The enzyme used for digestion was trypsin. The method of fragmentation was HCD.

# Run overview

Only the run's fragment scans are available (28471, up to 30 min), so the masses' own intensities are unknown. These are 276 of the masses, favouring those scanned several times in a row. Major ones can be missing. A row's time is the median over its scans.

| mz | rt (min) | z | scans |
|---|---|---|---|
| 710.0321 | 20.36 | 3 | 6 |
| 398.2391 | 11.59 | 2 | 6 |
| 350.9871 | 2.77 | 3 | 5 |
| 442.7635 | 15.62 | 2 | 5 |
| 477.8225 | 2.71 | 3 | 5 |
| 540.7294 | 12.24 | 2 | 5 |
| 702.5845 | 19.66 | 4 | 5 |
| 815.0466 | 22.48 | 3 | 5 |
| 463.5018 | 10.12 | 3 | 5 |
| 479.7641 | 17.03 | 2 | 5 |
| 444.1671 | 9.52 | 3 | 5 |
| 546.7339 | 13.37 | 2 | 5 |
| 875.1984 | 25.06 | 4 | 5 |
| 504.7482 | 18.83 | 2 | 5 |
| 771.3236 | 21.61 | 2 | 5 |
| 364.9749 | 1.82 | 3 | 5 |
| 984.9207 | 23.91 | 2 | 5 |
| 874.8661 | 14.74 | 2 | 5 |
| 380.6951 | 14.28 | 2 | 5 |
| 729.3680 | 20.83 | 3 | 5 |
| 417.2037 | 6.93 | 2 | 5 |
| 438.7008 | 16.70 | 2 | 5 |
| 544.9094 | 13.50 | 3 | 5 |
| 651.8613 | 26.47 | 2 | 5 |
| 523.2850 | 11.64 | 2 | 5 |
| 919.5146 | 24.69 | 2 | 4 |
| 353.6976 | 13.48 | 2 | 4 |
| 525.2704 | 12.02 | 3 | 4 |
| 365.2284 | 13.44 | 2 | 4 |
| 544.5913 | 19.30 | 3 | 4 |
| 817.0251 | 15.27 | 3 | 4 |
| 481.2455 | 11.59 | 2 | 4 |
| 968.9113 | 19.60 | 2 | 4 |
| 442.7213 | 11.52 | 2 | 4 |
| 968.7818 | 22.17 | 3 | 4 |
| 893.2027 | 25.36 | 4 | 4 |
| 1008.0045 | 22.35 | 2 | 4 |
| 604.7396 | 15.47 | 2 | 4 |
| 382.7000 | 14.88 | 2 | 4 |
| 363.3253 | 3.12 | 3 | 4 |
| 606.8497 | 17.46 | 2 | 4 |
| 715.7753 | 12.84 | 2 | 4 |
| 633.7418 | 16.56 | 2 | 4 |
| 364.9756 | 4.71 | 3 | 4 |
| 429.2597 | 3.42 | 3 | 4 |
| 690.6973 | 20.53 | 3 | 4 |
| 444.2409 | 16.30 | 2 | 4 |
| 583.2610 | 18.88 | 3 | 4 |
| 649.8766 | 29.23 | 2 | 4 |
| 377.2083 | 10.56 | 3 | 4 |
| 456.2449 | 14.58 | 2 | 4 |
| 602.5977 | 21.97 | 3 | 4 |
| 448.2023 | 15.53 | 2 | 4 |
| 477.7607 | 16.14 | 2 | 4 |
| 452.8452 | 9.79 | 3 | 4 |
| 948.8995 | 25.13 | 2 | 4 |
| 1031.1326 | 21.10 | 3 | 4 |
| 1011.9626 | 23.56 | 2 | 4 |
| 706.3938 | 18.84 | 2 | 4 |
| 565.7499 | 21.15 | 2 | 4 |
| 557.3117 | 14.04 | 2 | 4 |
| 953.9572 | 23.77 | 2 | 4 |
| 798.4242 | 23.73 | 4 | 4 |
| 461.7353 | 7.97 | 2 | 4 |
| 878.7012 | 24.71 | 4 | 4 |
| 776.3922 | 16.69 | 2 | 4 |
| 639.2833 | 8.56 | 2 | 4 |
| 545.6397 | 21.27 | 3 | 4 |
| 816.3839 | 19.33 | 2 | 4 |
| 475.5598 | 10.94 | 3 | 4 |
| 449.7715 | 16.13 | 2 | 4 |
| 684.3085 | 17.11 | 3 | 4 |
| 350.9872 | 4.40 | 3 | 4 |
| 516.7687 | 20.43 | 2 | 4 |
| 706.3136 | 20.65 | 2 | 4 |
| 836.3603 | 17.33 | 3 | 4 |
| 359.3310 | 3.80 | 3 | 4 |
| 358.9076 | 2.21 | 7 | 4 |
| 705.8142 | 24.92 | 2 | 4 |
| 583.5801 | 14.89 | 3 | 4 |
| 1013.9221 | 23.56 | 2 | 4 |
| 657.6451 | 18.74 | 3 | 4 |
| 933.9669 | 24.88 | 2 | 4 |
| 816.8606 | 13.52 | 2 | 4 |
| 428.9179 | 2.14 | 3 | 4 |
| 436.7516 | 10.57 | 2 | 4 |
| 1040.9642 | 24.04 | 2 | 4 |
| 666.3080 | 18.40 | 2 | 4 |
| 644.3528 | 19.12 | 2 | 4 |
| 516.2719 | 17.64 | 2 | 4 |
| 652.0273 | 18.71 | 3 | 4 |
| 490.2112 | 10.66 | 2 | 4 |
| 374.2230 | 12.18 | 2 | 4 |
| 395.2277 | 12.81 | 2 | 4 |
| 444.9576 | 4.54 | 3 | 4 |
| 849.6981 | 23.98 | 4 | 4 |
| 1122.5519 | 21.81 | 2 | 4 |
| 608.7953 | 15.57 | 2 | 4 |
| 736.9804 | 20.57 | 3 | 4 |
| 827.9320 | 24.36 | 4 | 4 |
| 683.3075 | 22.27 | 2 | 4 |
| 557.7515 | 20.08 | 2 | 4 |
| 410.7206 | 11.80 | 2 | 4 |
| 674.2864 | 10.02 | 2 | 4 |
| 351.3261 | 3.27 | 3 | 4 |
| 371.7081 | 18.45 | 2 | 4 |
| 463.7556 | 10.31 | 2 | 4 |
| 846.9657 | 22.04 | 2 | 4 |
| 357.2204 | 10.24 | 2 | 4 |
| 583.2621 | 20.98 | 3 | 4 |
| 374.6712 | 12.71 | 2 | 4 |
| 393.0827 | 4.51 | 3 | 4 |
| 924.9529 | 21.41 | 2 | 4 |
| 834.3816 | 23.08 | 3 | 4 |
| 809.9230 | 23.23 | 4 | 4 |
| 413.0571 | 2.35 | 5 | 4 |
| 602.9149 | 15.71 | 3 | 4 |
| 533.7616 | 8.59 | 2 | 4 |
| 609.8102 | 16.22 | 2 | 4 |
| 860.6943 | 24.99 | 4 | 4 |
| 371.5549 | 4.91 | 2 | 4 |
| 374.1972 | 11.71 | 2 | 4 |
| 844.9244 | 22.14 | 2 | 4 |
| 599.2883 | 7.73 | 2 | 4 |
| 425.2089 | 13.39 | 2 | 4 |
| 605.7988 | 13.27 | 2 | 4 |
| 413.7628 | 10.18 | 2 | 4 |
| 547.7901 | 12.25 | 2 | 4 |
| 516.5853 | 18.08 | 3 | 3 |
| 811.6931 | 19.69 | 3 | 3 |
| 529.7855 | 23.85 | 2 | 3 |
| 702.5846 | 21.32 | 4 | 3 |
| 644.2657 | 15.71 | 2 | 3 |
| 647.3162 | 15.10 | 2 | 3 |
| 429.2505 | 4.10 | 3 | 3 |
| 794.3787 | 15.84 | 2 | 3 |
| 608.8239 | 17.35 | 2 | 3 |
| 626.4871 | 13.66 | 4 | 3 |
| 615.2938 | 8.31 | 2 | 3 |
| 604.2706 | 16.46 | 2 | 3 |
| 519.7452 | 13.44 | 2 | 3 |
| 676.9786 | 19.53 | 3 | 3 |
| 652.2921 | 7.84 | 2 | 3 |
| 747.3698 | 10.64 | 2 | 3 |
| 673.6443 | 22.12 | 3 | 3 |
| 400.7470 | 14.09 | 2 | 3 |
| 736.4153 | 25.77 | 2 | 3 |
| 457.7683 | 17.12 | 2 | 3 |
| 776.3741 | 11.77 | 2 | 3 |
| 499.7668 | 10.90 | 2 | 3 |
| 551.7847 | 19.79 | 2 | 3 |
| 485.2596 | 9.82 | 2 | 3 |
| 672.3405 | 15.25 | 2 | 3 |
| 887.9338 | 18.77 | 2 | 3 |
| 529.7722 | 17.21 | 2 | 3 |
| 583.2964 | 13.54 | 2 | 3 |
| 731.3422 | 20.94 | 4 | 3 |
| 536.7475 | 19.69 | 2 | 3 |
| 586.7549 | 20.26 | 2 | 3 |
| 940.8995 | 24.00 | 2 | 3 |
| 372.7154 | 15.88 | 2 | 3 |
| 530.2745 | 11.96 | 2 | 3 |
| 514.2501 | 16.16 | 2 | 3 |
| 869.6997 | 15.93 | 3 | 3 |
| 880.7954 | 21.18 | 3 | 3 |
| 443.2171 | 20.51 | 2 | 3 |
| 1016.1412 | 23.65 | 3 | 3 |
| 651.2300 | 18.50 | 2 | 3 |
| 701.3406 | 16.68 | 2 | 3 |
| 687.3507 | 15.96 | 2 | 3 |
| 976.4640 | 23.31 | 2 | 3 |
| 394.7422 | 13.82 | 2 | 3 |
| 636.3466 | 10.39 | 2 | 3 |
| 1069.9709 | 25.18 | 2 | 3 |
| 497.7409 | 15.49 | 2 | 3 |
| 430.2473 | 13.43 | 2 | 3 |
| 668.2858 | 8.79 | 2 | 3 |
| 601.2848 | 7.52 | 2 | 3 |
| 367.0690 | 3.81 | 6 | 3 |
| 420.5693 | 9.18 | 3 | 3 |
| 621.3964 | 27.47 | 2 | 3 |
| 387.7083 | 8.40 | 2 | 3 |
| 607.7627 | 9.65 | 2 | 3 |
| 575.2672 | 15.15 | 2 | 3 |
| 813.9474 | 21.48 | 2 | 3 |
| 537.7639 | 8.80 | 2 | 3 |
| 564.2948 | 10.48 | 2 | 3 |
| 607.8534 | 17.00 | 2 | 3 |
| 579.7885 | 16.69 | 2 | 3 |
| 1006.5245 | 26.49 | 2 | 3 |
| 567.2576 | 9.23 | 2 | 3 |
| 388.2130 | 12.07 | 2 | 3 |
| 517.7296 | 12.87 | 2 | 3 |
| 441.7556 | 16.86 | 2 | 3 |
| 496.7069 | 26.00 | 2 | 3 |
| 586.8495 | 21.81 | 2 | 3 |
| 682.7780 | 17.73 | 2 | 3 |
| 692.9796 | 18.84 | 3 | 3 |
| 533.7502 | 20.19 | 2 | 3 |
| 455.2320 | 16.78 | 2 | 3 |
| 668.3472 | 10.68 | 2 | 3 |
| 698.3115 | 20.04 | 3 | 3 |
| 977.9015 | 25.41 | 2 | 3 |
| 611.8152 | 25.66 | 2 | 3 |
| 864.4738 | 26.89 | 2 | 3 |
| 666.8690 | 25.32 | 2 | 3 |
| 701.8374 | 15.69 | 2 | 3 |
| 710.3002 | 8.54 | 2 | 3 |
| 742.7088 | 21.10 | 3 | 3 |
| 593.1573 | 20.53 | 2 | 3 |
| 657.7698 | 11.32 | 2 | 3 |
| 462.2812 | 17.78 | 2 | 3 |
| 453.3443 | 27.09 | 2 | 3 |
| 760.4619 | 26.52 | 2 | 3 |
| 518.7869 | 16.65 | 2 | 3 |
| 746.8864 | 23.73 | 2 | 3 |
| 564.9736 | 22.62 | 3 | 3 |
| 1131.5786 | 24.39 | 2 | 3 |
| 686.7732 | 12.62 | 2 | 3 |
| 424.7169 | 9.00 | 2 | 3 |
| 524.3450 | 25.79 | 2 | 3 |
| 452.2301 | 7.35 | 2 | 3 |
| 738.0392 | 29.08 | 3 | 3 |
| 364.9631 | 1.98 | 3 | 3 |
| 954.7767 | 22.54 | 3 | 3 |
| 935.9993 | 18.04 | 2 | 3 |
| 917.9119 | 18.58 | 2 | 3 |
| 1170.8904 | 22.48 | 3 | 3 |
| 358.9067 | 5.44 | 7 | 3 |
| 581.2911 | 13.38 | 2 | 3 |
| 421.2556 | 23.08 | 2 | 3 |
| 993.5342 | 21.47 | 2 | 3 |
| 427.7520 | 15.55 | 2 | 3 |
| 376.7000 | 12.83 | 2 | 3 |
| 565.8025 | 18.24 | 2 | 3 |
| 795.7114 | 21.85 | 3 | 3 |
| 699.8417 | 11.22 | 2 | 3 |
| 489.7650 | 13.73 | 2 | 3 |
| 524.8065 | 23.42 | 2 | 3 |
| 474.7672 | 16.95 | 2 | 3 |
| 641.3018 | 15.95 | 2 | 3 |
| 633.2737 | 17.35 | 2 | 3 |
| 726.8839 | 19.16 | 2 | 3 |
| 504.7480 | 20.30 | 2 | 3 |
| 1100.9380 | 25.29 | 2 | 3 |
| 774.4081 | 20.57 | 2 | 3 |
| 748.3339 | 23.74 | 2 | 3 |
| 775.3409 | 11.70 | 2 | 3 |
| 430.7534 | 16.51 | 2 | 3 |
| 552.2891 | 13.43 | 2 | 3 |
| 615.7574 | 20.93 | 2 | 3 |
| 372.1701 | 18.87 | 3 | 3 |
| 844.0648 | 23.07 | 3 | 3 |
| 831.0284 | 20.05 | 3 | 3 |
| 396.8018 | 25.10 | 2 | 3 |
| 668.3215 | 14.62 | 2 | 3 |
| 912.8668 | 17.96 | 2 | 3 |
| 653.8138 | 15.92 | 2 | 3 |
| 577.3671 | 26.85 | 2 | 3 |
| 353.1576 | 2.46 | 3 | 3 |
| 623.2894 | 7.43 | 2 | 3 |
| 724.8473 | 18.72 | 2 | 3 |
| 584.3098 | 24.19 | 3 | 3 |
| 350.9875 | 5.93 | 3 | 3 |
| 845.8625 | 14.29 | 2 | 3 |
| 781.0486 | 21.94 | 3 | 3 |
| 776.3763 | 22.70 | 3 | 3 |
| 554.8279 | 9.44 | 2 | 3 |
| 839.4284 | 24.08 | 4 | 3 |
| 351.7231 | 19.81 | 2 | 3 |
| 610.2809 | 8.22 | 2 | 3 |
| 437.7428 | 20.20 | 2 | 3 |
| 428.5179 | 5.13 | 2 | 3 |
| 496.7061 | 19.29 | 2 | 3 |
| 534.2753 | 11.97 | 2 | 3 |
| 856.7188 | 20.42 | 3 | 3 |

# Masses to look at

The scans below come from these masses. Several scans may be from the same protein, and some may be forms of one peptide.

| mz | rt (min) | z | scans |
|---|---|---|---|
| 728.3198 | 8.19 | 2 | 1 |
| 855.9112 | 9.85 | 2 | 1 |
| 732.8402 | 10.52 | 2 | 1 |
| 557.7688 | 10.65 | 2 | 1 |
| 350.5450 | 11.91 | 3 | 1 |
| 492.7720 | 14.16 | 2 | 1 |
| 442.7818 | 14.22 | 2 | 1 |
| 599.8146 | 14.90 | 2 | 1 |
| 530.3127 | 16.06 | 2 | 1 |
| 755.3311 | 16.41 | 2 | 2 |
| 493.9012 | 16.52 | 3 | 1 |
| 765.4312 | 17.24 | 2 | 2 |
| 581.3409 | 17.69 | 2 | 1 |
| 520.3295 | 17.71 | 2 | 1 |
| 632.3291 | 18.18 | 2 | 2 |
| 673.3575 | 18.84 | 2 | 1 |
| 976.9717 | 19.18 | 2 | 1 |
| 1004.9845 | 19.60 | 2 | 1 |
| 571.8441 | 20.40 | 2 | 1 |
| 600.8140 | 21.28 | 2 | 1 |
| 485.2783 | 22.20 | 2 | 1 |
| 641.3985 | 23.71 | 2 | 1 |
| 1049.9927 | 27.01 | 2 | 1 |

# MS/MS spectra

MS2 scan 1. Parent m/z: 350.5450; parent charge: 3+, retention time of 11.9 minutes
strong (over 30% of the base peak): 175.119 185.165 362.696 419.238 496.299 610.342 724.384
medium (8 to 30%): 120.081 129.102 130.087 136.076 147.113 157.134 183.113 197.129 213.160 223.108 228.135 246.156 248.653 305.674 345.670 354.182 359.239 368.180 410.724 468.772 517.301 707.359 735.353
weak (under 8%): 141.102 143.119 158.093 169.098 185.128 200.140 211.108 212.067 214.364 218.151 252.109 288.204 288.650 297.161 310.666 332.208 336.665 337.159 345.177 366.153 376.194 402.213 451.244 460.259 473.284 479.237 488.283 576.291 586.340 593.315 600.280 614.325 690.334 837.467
Sequences that fit:
#1 IVINNHLAR 0.99
Peaks accounted for: {"int LA-CO": 157.134, "y1-NH3": 158.093, "y1": 175.119, "int LA": 185.128, "a2": 185.165, "int IN-CO": 200.140, "b2": 213.160, "int IN": 228.135, "y2": 246.156, "y4²⁺": 248.653, "int NH": 252.109, "y5-NH3²⁺": 297.161, "y5²⁺": 305.674, "y6-NH3²⁺": 354.182, "y3": 359.239, "y6²⁺": 362.696, "int NNH": 366.153, "y7-NH3²⁺": 410.724, "y7²⁺": 419.238, "y8-NH3²⁺": 460.259, "y8²⁺": 468.772, "int INNH": 479.237, "y4": 496.299, "y5-NH3": 593.315, "y5": 610.342, "y6-NH3": 707.359, "y6": 724.384, "y7": 837.467}

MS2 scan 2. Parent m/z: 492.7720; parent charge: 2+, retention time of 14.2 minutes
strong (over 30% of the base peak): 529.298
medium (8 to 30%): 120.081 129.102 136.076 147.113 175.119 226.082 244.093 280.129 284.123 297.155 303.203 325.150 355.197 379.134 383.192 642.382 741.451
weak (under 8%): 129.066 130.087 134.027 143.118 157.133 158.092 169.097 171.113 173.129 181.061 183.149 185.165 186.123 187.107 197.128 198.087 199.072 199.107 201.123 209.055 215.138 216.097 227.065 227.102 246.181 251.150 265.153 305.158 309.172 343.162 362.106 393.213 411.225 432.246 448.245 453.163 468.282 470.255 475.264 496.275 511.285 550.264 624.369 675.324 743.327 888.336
Sequences that fit:
#1 ENVLPEGVK 0.99
Peaks accounted for: {"y1-H2O": 129.102, "y1-NH3": 130.087, "y1": 147.113, "int PE-CO": 199.107, "a2": 216.097, "b2-H2O": 226.082, "b2-NH3": 227.065, "int PE": 227.102, "b2": 244.093, "y2": 246.181, "y5²⁺": 265.153, "int PEG": 284.123, "y3": 303.203, "b3-H2O": 325.150, "b3": 343.162, "int PEGV": 383.192, "y4": 432.246, "y5-H2O": 511.285, "y5": 529.298, "y6-H2O": 624.369, "y6": 642.382, "y7": 741.451}

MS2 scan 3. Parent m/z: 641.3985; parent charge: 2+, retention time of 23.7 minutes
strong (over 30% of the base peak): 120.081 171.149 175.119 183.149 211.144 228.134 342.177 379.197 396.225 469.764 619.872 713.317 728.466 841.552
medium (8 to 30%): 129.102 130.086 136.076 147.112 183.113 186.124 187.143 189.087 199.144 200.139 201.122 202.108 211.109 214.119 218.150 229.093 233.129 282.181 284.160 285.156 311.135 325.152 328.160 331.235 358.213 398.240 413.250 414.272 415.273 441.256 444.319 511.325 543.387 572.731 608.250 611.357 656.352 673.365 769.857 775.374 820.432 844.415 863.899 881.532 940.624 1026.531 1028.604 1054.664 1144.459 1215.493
Sequences that fit:
#1 INNVLGQVLLAK 0.99
Peaks accounted for: {"y1-H2O": 129.102, "y1-NH3": 130.086, "y1": 147.112, "a2": 200.139, "y2-NH3": 201.122, "b2-NH3": 211.109, "y2": 218.150, "b2": 228.134, "int GQV": 285.156, "b3-NH3": 325.152, "int NNV": 328.160, "y3": 331.235, "b3": 342.177, "int VLGQ": 398.240, "y4": 444.319, "y5": 543.387, "b6": 611.357, "y7": 728.466, "y8": 841.552, "y9": 940.624, "y10": 1054.664}

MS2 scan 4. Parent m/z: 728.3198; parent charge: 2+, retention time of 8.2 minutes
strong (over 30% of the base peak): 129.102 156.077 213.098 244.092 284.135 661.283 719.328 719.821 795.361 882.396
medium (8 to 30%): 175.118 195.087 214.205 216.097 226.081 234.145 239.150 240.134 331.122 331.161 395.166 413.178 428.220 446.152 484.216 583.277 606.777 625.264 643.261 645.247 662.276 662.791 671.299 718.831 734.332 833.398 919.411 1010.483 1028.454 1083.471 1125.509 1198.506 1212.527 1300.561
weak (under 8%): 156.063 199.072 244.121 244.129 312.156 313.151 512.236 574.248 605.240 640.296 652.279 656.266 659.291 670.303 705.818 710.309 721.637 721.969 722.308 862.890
Sequences that fit:
#1 NESDKSPDVAEAGH 0.99
Peaks accounted for: {"y1": 156.077, "y2-H2O": 195.087, "y2": 213.098, "a2": 216.097, "b2-H2O": 226.081, "b2": 244.092, "int DK": 244.129, "y3": 284.135, "int PDV": 312.156, "int SDK-H2O": 313.151, "b3": 331.122, "int SDK": 331.161, "y4-H2O": 395.166, "y4": 413.178, "b4": 446.152, "y5": 484.216, "int PDVAE": 512.236, "b5": 574.248, "y6": 583.277, "y12²⁺": 606.777, "b6-H2O": 643.261, "b6": 661.283, "y13-NH3²⁺": 662.791, "y13²⁺": 671.299, "prec-H2O²⁺": 719.328, "y8": 795.361, "y9": 882.396, "y10": 1010.483, "y11": 1125.509, "y12": 1212.527, "b13": 1300.561}

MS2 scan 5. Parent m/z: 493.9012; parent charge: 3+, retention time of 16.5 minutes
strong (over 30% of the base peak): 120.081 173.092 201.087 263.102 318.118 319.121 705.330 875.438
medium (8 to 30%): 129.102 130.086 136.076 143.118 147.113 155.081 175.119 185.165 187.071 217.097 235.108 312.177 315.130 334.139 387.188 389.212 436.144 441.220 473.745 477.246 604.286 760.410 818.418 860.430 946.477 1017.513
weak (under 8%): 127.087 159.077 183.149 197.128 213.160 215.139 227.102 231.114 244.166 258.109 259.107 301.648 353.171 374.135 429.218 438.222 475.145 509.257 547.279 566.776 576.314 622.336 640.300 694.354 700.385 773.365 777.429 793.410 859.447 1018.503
Sequences that fit:
#1 AEFDAAGLTYEHR 0.99
Peaks accounted for: {"F immonium": 120.081, "Y immonium": 136.076, "int DA-CO": 159.077, "a2": 173.092, "y1": 175.119, "int DA": 187.071, "int LT-H2O": 197.128, "b2": 201.087, "int LT": 215.139, "int FD-CO": 235.108, "int DAA": 258.109, "int FD": 263.102, "y2": 312.177, "int DAAG": 315.130, "int FDA": 334.139, "y5²⁺": 353.171, "y7-H2O²⁺": 429.218, "y7²⁺": 438.222, "y3": 441.220, "y8²⁺": 473.745, "y9²⁺": 509.257, "y10²⁺": 566.776, "y4": 604.286, "y11²⁺": 640.300, "y5": 705.330, "y6": 818.418, "y7": 875.438, "y8": 946.477, "y9": 1017.513}

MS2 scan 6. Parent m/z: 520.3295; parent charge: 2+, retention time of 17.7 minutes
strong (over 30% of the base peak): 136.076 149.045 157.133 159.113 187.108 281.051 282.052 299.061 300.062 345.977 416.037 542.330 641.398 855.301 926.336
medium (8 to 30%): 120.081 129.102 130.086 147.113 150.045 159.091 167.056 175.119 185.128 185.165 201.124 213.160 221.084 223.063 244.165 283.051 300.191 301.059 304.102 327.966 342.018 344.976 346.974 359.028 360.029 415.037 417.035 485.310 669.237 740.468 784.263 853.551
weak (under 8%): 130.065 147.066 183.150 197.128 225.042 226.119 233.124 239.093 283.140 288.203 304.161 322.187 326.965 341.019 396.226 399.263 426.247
Sequences that fit:
#1 SVIVVGPQLK 0.99
Peaks accounted for: {"y1-H2O": 129.102, "y1-NH3": 130.086, "y1": 147.113, "a2": 159.113, "b2": 187.108, "b3": 300.191, "b4": 399.263, "y4": 485.310, "y5": 542.330, "y6": 641.398, "y7": 740.468, "y8": 853.551}

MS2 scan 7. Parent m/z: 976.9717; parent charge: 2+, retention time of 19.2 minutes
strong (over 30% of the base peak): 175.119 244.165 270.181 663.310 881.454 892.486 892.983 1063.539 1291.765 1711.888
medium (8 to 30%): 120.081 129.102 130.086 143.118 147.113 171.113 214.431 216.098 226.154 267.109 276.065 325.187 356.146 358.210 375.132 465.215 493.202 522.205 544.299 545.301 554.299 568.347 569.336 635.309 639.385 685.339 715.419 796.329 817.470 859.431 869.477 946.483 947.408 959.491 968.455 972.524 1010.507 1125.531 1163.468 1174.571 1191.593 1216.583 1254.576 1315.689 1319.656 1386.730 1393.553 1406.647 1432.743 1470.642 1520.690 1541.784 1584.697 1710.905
Sequences that fit:
#1 GLVVNSEEDEPVTM(ox)YVR 0.99
Peaks accounted for: {"a2": 143.118, "b2": 171.113, "y1": 175.119, "b3": 270.181, "y5": 685.339, "y7": 881.454, "prec-NH3²⁺": 968.455, "y8": 1010.507, "y9": 1125.531, "y10": 1254.576, "y12-CH4SO": 1406.647, "y12": 1470.642, "y13-CH4SO": 1520.690, "y13": 1584.697}
Probably co-isolated: VAPEEHPVLLTEAPLNPK [z=2] - y1 147.113, y2 244.165, y3 358.210, y5 568.347, y6 639.385, b6 663.310, b8 859.431, y8 869.477, b9 972.524, y12 1291.765, b12 1315.689, b13 1386.730, b16 1710.905

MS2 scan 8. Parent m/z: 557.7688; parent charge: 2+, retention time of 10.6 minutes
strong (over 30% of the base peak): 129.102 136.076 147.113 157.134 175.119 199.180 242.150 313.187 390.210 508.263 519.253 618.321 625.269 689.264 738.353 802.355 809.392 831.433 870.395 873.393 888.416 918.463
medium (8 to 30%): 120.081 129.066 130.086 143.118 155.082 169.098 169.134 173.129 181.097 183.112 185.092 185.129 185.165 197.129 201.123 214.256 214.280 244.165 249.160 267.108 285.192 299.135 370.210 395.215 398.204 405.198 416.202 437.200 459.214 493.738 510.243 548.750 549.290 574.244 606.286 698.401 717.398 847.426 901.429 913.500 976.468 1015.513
Sequences that fit:
#1 GAIAIDDHM(ox)R 0.65
#2 GAIAIDDH(ox)MR 0.10
Fragments explained for the leading candidate: {"b2": 129.066, "y1": 175.119, "b3": 242.150, "a4": 285.192, "b4": 313.187, "y3-CH4SO": 395.215, "y7-CH4SO²⁺": 405.198, "y7²⁺": 437.200, "y3": 459.214, "y8²⁺": 493.738, "y4-CH4SO": 510.243, "y4": 574.244, "y5-CH4SO": 625.269, "y5": 689.264, "y6-CH4SO": 738.353, "y6": 802.355, "y7-CH4SO": 809.392, "y7": 873.393}

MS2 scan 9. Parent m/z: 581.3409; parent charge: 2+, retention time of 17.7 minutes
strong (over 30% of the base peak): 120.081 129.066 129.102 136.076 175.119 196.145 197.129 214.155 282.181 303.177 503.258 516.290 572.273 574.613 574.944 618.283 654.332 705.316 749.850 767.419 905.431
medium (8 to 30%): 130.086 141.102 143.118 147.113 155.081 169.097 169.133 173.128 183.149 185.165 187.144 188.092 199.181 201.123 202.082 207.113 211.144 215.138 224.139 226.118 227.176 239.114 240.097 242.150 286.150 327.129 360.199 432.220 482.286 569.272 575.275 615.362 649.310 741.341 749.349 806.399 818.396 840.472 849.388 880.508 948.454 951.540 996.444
Sequences that fit:
#1 LPAIIGDGHLR 0.99
Peaks accounted for: {"y1": 175.119, "a2": 183.149, "b2": 211.144, "b3": 282.181, "y4": 482.286, "y10-NH3²⁺": 516.290, "y6": 654.332, "y7": 767.419, "y8": 880.508, "y9": 951.540}

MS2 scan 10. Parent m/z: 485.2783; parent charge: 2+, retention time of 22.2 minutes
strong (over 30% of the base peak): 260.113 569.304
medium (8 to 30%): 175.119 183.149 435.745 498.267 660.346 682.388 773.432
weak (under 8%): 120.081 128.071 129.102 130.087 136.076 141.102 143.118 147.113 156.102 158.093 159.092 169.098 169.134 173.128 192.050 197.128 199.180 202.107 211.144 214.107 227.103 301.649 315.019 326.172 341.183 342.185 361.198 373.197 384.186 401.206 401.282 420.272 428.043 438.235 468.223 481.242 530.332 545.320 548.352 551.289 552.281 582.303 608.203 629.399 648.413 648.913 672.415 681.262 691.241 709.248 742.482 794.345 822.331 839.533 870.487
Sequences that fit:
#1 VPIDALWR 0.99
Peaks accounted for: {"y1-NH3": 158.093, "W immonium": 159.092, "a2": 169.134, "y1": 175.119, "b2": 197.128, "y2": 361.198, "y7²⁺": 435.745, "y4": 545.320, "y5": 660.346, "y6": 773.432, "y7": 870.487}

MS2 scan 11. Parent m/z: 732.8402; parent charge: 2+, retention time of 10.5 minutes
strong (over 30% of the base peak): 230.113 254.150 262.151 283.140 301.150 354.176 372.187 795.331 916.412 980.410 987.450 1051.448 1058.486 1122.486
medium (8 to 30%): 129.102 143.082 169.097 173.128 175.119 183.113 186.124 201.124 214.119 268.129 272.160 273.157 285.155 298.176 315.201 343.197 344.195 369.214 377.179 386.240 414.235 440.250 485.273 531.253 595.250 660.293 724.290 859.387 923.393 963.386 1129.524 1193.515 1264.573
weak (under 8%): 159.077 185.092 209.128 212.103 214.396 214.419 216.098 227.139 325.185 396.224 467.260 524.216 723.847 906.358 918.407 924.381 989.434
Sequences that fit:
#1 ISAAAAGQAEAM(ox)DSR 0.99
Peaks accounted for: {"int AA": 143.082, "int SA": 159.077, "a2": 173.128, "y1": 175.119, "b2-H2O": 183.113, "b2": 201.124, "int SAA-H2O": 212.103, "int AAA": 214.119, "int SAA": 230.113, "b3-H2O": 254.150, "y2": 262.151, "b3": 272.160, "int AAAA": 285.155, "int SAAA": 301.150, "a4": 315.201, "b4-H2O": 325.185, "b4": 343.197, "y3": 377.179, "a5": 386.240, "b5-H2O": 396.224, "b5": 414.235, "b6-H2O": 467.260, "b6": 485.273, "y4": 524.216, "y5-CH4SO": 531.253, "y5": 595.250, "y6-CH4SO": 660.293, "y6": 724.290, "y7": 795.331, "y8-CH4SO": 859.387, "y8-NH3": 906.358, "y9-CH4SO": 916.412, "y8": 923.393, "y9-NH3": 963.386, "y9": 980.410, "y10-CH4SO": 987.450, "y10": 1051.448, "y11-CH4SO": 1058.486, "y11": 1122.486, "y12-CH4SO": 1129.524, "y12": 1193.515}

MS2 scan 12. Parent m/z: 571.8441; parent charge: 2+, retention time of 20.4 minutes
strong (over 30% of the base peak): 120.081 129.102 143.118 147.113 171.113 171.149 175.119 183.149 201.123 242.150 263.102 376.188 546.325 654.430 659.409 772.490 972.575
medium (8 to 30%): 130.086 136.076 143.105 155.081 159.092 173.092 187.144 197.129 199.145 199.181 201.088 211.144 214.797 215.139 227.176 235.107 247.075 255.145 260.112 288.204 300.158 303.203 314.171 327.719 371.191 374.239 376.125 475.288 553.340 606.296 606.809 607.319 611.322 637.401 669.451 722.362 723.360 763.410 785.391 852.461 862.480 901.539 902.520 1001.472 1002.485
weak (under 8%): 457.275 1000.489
Sequences that fit:
#1 AVAELLATAGVK 0.99
Peaks accounted for: {"y1-H2O": 129.102, "y1-NH3": 130.086, "a2": 143.118, "y1": 147.113, "b2": 171.113, "b3": 242.150, "int VAE": 300.158, "y3": 303.203, "int AEL": 314.171, "b4": 371.191, "y4": 374.239, "y5-H2O": 457.275, "y5": 475.288, "y6": 546.325, "y7": 659.409, "y8": 772.490, "y9": 901.539, "y10": 972.575}

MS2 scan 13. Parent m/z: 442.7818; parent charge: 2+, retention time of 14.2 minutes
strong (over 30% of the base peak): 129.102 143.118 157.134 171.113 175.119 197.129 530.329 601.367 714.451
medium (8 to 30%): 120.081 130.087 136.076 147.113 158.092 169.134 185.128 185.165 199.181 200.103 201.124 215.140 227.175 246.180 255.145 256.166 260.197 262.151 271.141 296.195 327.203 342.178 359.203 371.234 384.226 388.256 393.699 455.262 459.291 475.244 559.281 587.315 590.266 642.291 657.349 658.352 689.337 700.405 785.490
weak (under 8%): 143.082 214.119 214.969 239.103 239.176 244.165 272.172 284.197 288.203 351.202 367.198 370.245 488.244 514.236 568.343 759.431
Sequences that fit:
#1 VAIAAAQLK 0.99
Peaks accounted for: {"y1-H2O": 129.102, "y1-NH3": 130.087, "a2": 143.118, "y1": 147.113, "b2": 171.113, "int AAA": 214.119, "int AIA": 256.166, "y2": 260.197, "int AAQ": 271.141, "b3": 284.197, "int AIAA": 327.203, "int AAAQ": 342.178, "y3-H2O": 370.245, "int AAQL": 384.226, "y3": 388.256, "y4": 459.291, "y5": 530.329, "y6": 601.367, "y7": 714.451, "y8": 785.490}

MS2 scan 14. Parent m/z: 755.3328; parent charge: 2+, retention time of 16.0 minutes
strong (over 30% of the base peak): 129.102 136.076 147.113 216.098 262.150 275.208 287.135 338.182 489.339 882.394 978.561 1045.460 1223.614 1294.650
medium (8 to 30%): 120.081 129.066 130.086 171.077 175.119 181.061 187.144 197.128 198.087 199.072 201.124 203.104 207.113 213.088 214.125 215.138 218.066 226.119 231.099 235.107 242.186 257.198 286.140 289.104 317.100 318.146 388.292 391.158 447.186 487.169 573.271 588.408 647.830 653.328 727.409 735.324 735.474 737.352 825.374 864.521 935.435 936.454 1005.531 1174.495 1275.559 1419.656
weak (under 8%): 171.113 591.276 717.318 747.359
Sequences that fit:
#1 YATEYGGDSLDYR 0.99
Peaks accounted for: {"Y immonium": 136.076, "y1": 175.119, "a2": 207.113, "b2": 235.107, "b3-H2O": 318.146, "y2": 338.182, "b4-H2O": 447.186, "y5": 653.328, "y7": 825.374, "y8": 882.394, "y9": 1045.460, "y10": 1174.495, "y11": 1275.559}

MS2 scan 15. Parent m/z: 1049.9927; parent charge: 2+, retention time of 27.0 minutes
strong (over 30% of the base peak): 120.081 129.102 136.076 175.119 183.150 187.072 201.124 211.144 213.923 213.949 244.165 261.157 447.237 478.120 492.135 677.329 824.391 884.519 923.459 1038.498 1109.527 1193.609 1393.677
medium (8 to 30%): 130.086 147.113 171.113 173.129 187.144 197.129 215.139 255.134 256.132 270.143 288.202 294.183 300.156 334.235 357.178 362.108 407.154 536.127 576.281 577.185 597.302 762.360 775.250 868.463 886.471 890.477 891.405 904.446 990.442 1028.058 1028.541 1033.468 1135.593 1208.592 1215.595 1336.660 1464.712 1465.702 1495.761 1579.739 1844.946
Sequences that fit:
#1 DALGYDAGQVADVFTEWNK 0.99
Peaks accounted for: {"F immonium": 120.081, "y1-H2O": 129.102, "y1-NH3": 130.086, "Y immonium": 136.076, "y1": 147.113, "b2": 187.072, "y2": 261.157, "b3": 300.156, "b4": 357.178, "int GYDA": 407.154, "y3": 447.237, "y4": 576.281, "y5": 677.329, "y6": 824.391, "y16-H2O²⁺": 891.405, "y7": 923.459, "b10": 990.442, "y8": 1038.498, "y9": 1109.527, "y10": 1208.592, "y11": 1336.660, "y12": 1393.677, "y13": 1464.712, "y14": 1579.739}

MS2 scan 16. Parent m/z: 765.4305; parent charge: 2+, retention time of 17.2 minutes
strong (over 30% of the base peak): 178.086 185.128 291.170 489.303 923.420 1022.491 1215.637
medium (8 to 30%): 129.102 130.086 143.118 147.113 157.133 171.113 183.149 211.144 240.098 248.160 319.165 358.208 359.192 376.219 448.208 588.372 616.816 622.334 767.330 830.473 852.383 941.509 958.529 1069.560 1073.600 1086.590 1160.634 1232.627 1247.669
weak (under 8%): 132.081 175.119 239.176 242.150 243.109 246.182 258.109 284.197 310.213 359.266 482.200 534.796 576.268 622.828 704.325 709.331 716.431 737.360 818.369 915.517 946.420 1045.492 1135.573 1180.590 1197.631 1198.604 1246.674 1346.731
Sequences that fit:
#1 IAVSSGTNQEALLVK 0.90
Peaks accounted for: {"y1-H2O": 129.102, "y1-NH3": 130.086, "y1": 147.113, "a2": 157.133, "b2": 185.128, "y2": 246.182, "b3": 284.197, "y3": 359.266, "y12": 1246.674}

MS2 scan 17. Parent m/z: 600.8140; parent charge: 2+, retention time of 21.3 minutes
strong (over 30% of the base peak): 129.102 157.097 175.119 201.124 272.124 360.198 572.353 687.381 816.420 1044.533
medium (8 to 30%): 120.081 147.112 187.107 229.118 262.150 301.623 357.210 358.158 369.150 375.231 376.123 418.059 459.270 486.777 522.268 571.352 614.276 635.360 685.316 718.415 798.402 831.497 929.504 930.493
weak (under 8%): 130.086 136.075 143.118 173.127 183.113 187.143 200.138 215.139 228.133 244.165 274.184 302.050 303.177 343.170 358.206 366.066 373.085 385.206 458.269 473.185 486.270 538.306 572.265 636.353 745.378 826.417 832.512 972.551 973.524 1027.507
Sequences that fit:
#1 GVDIEDLVGQR 0.99
Peaks accounted for: {"a2": 129.102, "b2": 157.097, "y1": 175.119, "int DI-CO": 201.124, "int DI": 229.118, "b3": 272.124, "y2": 303.177, "y3-NH3": 343.170, "int DIE": 358.158, "y3": 360.198, "b4": 385.206, "y4": 459.270, "int DIED": 473.185, "y5": 572.353, "y6": 687.381, "y7-H2O": 798.402, "y7": 816.420, "y8": 929.504, "y9-NH3": 1027.507, "y9": 1044.533}

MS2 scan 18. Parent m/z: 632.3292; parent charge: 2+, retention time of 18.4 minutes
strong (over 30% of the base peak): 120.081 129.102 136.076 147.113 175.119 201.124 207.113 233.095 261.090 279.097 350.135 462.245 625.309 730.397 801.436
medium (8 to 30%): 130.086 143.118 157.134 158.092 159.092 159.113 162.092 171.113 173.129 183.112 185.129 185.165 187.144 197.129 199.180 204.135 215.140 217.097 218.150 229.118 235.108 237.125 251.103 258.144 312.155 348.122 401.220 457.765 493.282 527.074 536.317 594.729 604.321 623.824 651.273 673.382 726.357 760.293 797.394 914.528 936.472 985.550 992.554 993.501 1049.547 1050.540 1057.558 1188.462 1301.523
Sequences that fit:
#1 YDALAGHTLFR 0.99
Peaks accounted for: {"F immonium": 120.081, "Y immonium": 136.076, "int AL-CO": 157.134, "y1-NH3": 158.092, "y1": 175.119, "int AL": 185.129, "int TL-CO": 187.144, "int TL-H2O": 197.129, "int TL": 215.140, "a2": 251.103, "b2-H2O": 261.090, "b2": 279.097, "b3": 350.135, "y7²⁺": 401.220, "y8²⁺": 457.765, "y9²⁺": 493.282, "y4": 536.317, "prec-NH3²⁺": 623.824, "y5": 673.382, "y6": 730.397, "y7": 801.436, "y8": 914.528, "y9": 985.550}

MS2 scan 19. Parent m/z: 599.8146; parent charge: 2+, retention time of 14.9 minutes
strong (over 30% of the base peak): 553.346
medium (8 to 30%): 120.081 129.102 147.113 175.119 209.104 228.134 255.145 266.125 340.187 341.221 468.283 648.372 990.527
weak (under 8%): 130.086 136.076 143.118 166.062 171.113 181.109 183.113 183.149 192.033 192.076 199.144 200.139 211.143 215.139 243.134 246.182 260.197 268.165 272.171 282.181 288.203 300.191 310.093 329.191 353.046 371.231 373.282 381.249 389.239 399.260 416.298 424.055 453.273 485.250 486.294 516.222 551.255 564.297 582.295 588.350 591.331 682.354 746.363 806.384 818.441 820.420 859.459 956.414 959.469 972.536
Sequences that fit:
#1 AHGLGDPTGFVK 0.99
Peaks accounted for: {"F immonium": 120.081, "y1-H2O": 129.102, "y1-NH3": 130.086, "y1": 147.113, "a2": 181.109, "b2": 209.104, "int GLG": 228.134, "y2": 246.182, "b3": 266.125, "b6": 551.255, "y11²⁺": 564.297, "y6": 648.372, "b9": 806.384, "y8": 820.420, "y10": 990.527}

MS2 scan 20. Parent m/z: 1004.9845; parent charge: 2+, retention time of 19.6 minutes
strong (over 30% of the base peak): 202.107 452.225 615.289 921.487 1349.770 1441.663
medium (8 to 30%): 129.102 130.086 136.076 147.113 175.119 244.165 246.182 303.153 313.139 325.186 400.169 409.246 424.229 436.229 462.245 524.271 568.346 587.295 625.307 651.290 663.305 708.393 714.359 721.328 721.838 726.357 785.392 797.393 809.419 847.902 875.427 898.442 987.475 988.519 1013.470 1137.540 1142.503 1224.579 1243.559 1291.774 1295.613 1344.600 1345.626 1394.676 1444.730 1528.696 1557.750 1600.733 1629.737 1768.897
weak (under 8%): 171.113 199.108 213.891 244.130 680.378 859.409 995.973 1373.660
Sequences that fit:
#1 SGVAHYVASGEQDALDYVK 0.99
Peaks accounted for: {"y1-H2O": 129.102, "y1-NH3": 130.086, "Y immonium": 136.076, "y1": 147.113, "b3": 244.130, "y2": 246.182, "y3": 409.246, "a5": 424.229, "b5": 452.225, "y4": 524.271, "a6": 587.295, "b6": 615.289, "b13²⁺": 651.290, "y6": 708.393, "b7": 714.359, "b8": 785.392, "y15²⁺": 847.902, "prec-H2O²⁺": 995.973, "y10": 1137.540, "y11": 1224.579, "y12": 1295.613, "y13": 1394.676, "y14": 1557.750, "b16": 1600.733}

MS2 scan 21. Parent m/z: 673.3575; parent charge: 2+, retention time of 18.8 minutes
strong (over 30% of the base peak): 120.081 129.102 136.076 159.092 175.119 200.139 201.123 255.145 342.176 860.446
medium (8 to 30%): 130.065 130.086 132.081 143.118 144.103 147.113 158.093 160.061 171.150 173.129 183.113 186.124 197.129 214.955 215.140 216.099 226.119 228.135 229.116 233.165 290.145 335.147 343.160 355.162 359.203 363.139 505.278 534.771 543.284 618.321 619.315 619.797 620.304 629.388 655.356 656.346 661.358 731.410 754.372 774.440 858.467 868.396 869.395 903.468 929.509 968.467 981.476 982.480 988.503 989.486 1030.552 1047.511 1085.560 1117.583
Sequences that fit:
#1 DINVELTGVDAAK selected as M+1 0.80
Peaks accounted for: {"y1-H2O": 129.102, "y1-NH3": 130.086, "y1": 147.113, "y2-H2O": 200.139, "a2": 201.123, "b2": 229.116, "b3": 343.160, "y6-NH3": 543.284, "y7": 661.358, "y8": 774.440, "y9": 903.468}

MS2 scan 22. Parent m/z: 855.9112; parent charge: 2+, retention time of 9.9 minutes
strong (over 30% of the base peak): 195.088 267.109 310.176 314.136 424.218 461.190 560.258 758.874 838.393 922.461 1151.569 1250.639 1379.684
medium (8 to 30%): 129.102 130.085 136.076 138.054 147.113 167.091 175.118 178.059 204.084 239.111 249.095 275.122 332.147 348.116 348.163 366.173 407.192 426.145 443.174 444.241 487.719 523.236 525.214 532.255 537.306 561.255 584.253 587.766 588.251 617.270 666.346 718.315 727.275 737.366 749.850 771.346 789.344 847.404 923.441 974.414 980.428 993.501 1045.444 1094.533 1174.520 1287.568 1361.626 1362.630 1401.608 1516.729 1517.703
Sequences that fit:
#1 GHHEVGTAGQAEINYK 0.99
Peaks accounted for: {"y1-H2O": 129.102, "y1-NH3": 130.085, "Y immonium": 136.076, "y1": 147.113, "a2": 167.091, "b2": 195.088, "int HE": 267.109, "y2": 310.176, "b3-H2O": 314.136, "b3": 332.147, "y3-NH3": 407.192, "y3": 424.218, "b4-H2O": 443.174, "b4": 461.190, "y4": 537.306, "b5": 560.258, "b12²⁺": 587.766, "y5": 666.346, "y14²⁺": 758.874, "b8-H2O": 771.346, "prec-NH3²⁺": 847.404, "y8": 922.461, "y9": 993.501, "y11": 1151.569, "b12": 1174.520, "y12": 1250.639, "y13": 1379.684, "y14": 1516.729}

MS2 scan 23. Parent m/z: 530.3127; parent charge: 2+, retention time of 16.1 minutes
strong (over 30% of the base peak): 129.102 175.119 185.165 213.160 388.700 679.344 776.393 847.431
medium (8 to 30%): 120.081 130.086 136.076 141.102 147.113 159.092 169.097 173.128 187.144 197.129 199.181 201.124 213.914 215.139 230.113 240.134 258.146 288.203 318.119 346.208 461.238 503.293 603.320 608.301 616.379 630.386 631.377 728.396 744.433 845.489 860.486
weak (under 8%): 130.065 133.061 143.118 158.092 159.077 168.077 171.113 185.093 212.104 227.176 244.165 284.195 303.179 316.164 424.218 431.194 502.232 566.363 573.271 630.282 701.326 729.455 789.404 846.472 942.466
Sequences that fit:
#1 LTTQISLAGR 0.90
Peaks accounted for: {"y1-NH3": 158.092, "y1": 175.119, "a2": 187.144, "b2-H2O": 197.129, "b2": 215.139, "y3": 303.179, "y5": 503.293, "y6": 616.379, "y7": 744.433, "y8": 845.489}
Probably co-isolated: LVAPAFDAQK [z=2] - y1 147.113, b2 213.160, y3 346.208, y4 461.238, y5 608.301, y6 679.344, y7 776.393, y8 847.431

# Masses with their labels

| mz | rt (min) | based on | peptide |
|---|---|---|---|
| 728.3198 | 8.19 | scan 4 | NESDKSPDVAEAGH |
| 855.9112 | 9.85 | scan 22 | GHHEVGTAGQAEINYK |
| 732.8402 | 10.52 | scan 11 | ISAAAAGQAEAM(ox)DSR |
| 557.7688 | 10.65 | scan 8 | GAIAIDDHM(ox)R (uncertain) |
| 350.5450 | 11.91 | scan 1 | IVINNHLAR |
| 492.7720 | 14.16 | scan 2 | ENVLPEGVK |
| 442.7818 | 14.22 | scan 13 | VAIAAAQLK |
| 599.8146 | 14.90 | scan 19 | AHGLGDPTGFVK |
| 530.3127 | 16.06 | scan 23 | LTTQISLAGR |
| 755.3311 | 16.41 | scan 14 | YATEYGGDSLDYR |
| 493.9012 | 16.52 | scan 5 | AEFDAAGLTYEHR |
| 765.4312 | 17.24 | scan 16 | IAVSSGTNQEALLVK |
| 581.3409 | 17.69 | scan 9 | LPAIIGDGHLR |
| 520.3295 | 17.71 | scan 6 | SVIVVGPQLK |
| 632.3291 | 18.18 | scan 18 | YDALAGHTLFR |
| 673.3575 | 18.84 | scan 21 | DINVELTGVDAAK selected as M+1 (uncertain) |
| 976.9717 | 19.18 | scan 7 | GLVVNSEEDEPVTM(ox)YVR |
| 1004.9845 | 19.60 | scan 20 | SGVAHYVASGEQDALDYVK |
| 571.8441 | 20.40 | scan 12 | AVAELLATAGVK |
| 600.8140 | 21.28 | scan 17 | GVDIEDLVGQR |
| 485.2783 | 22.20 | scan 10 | VPIDALWR |
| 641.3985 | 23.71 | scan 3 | INNVLGQVLLAK |
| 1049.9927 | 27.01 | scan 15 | DALGYDAGQVADVFTEWNK |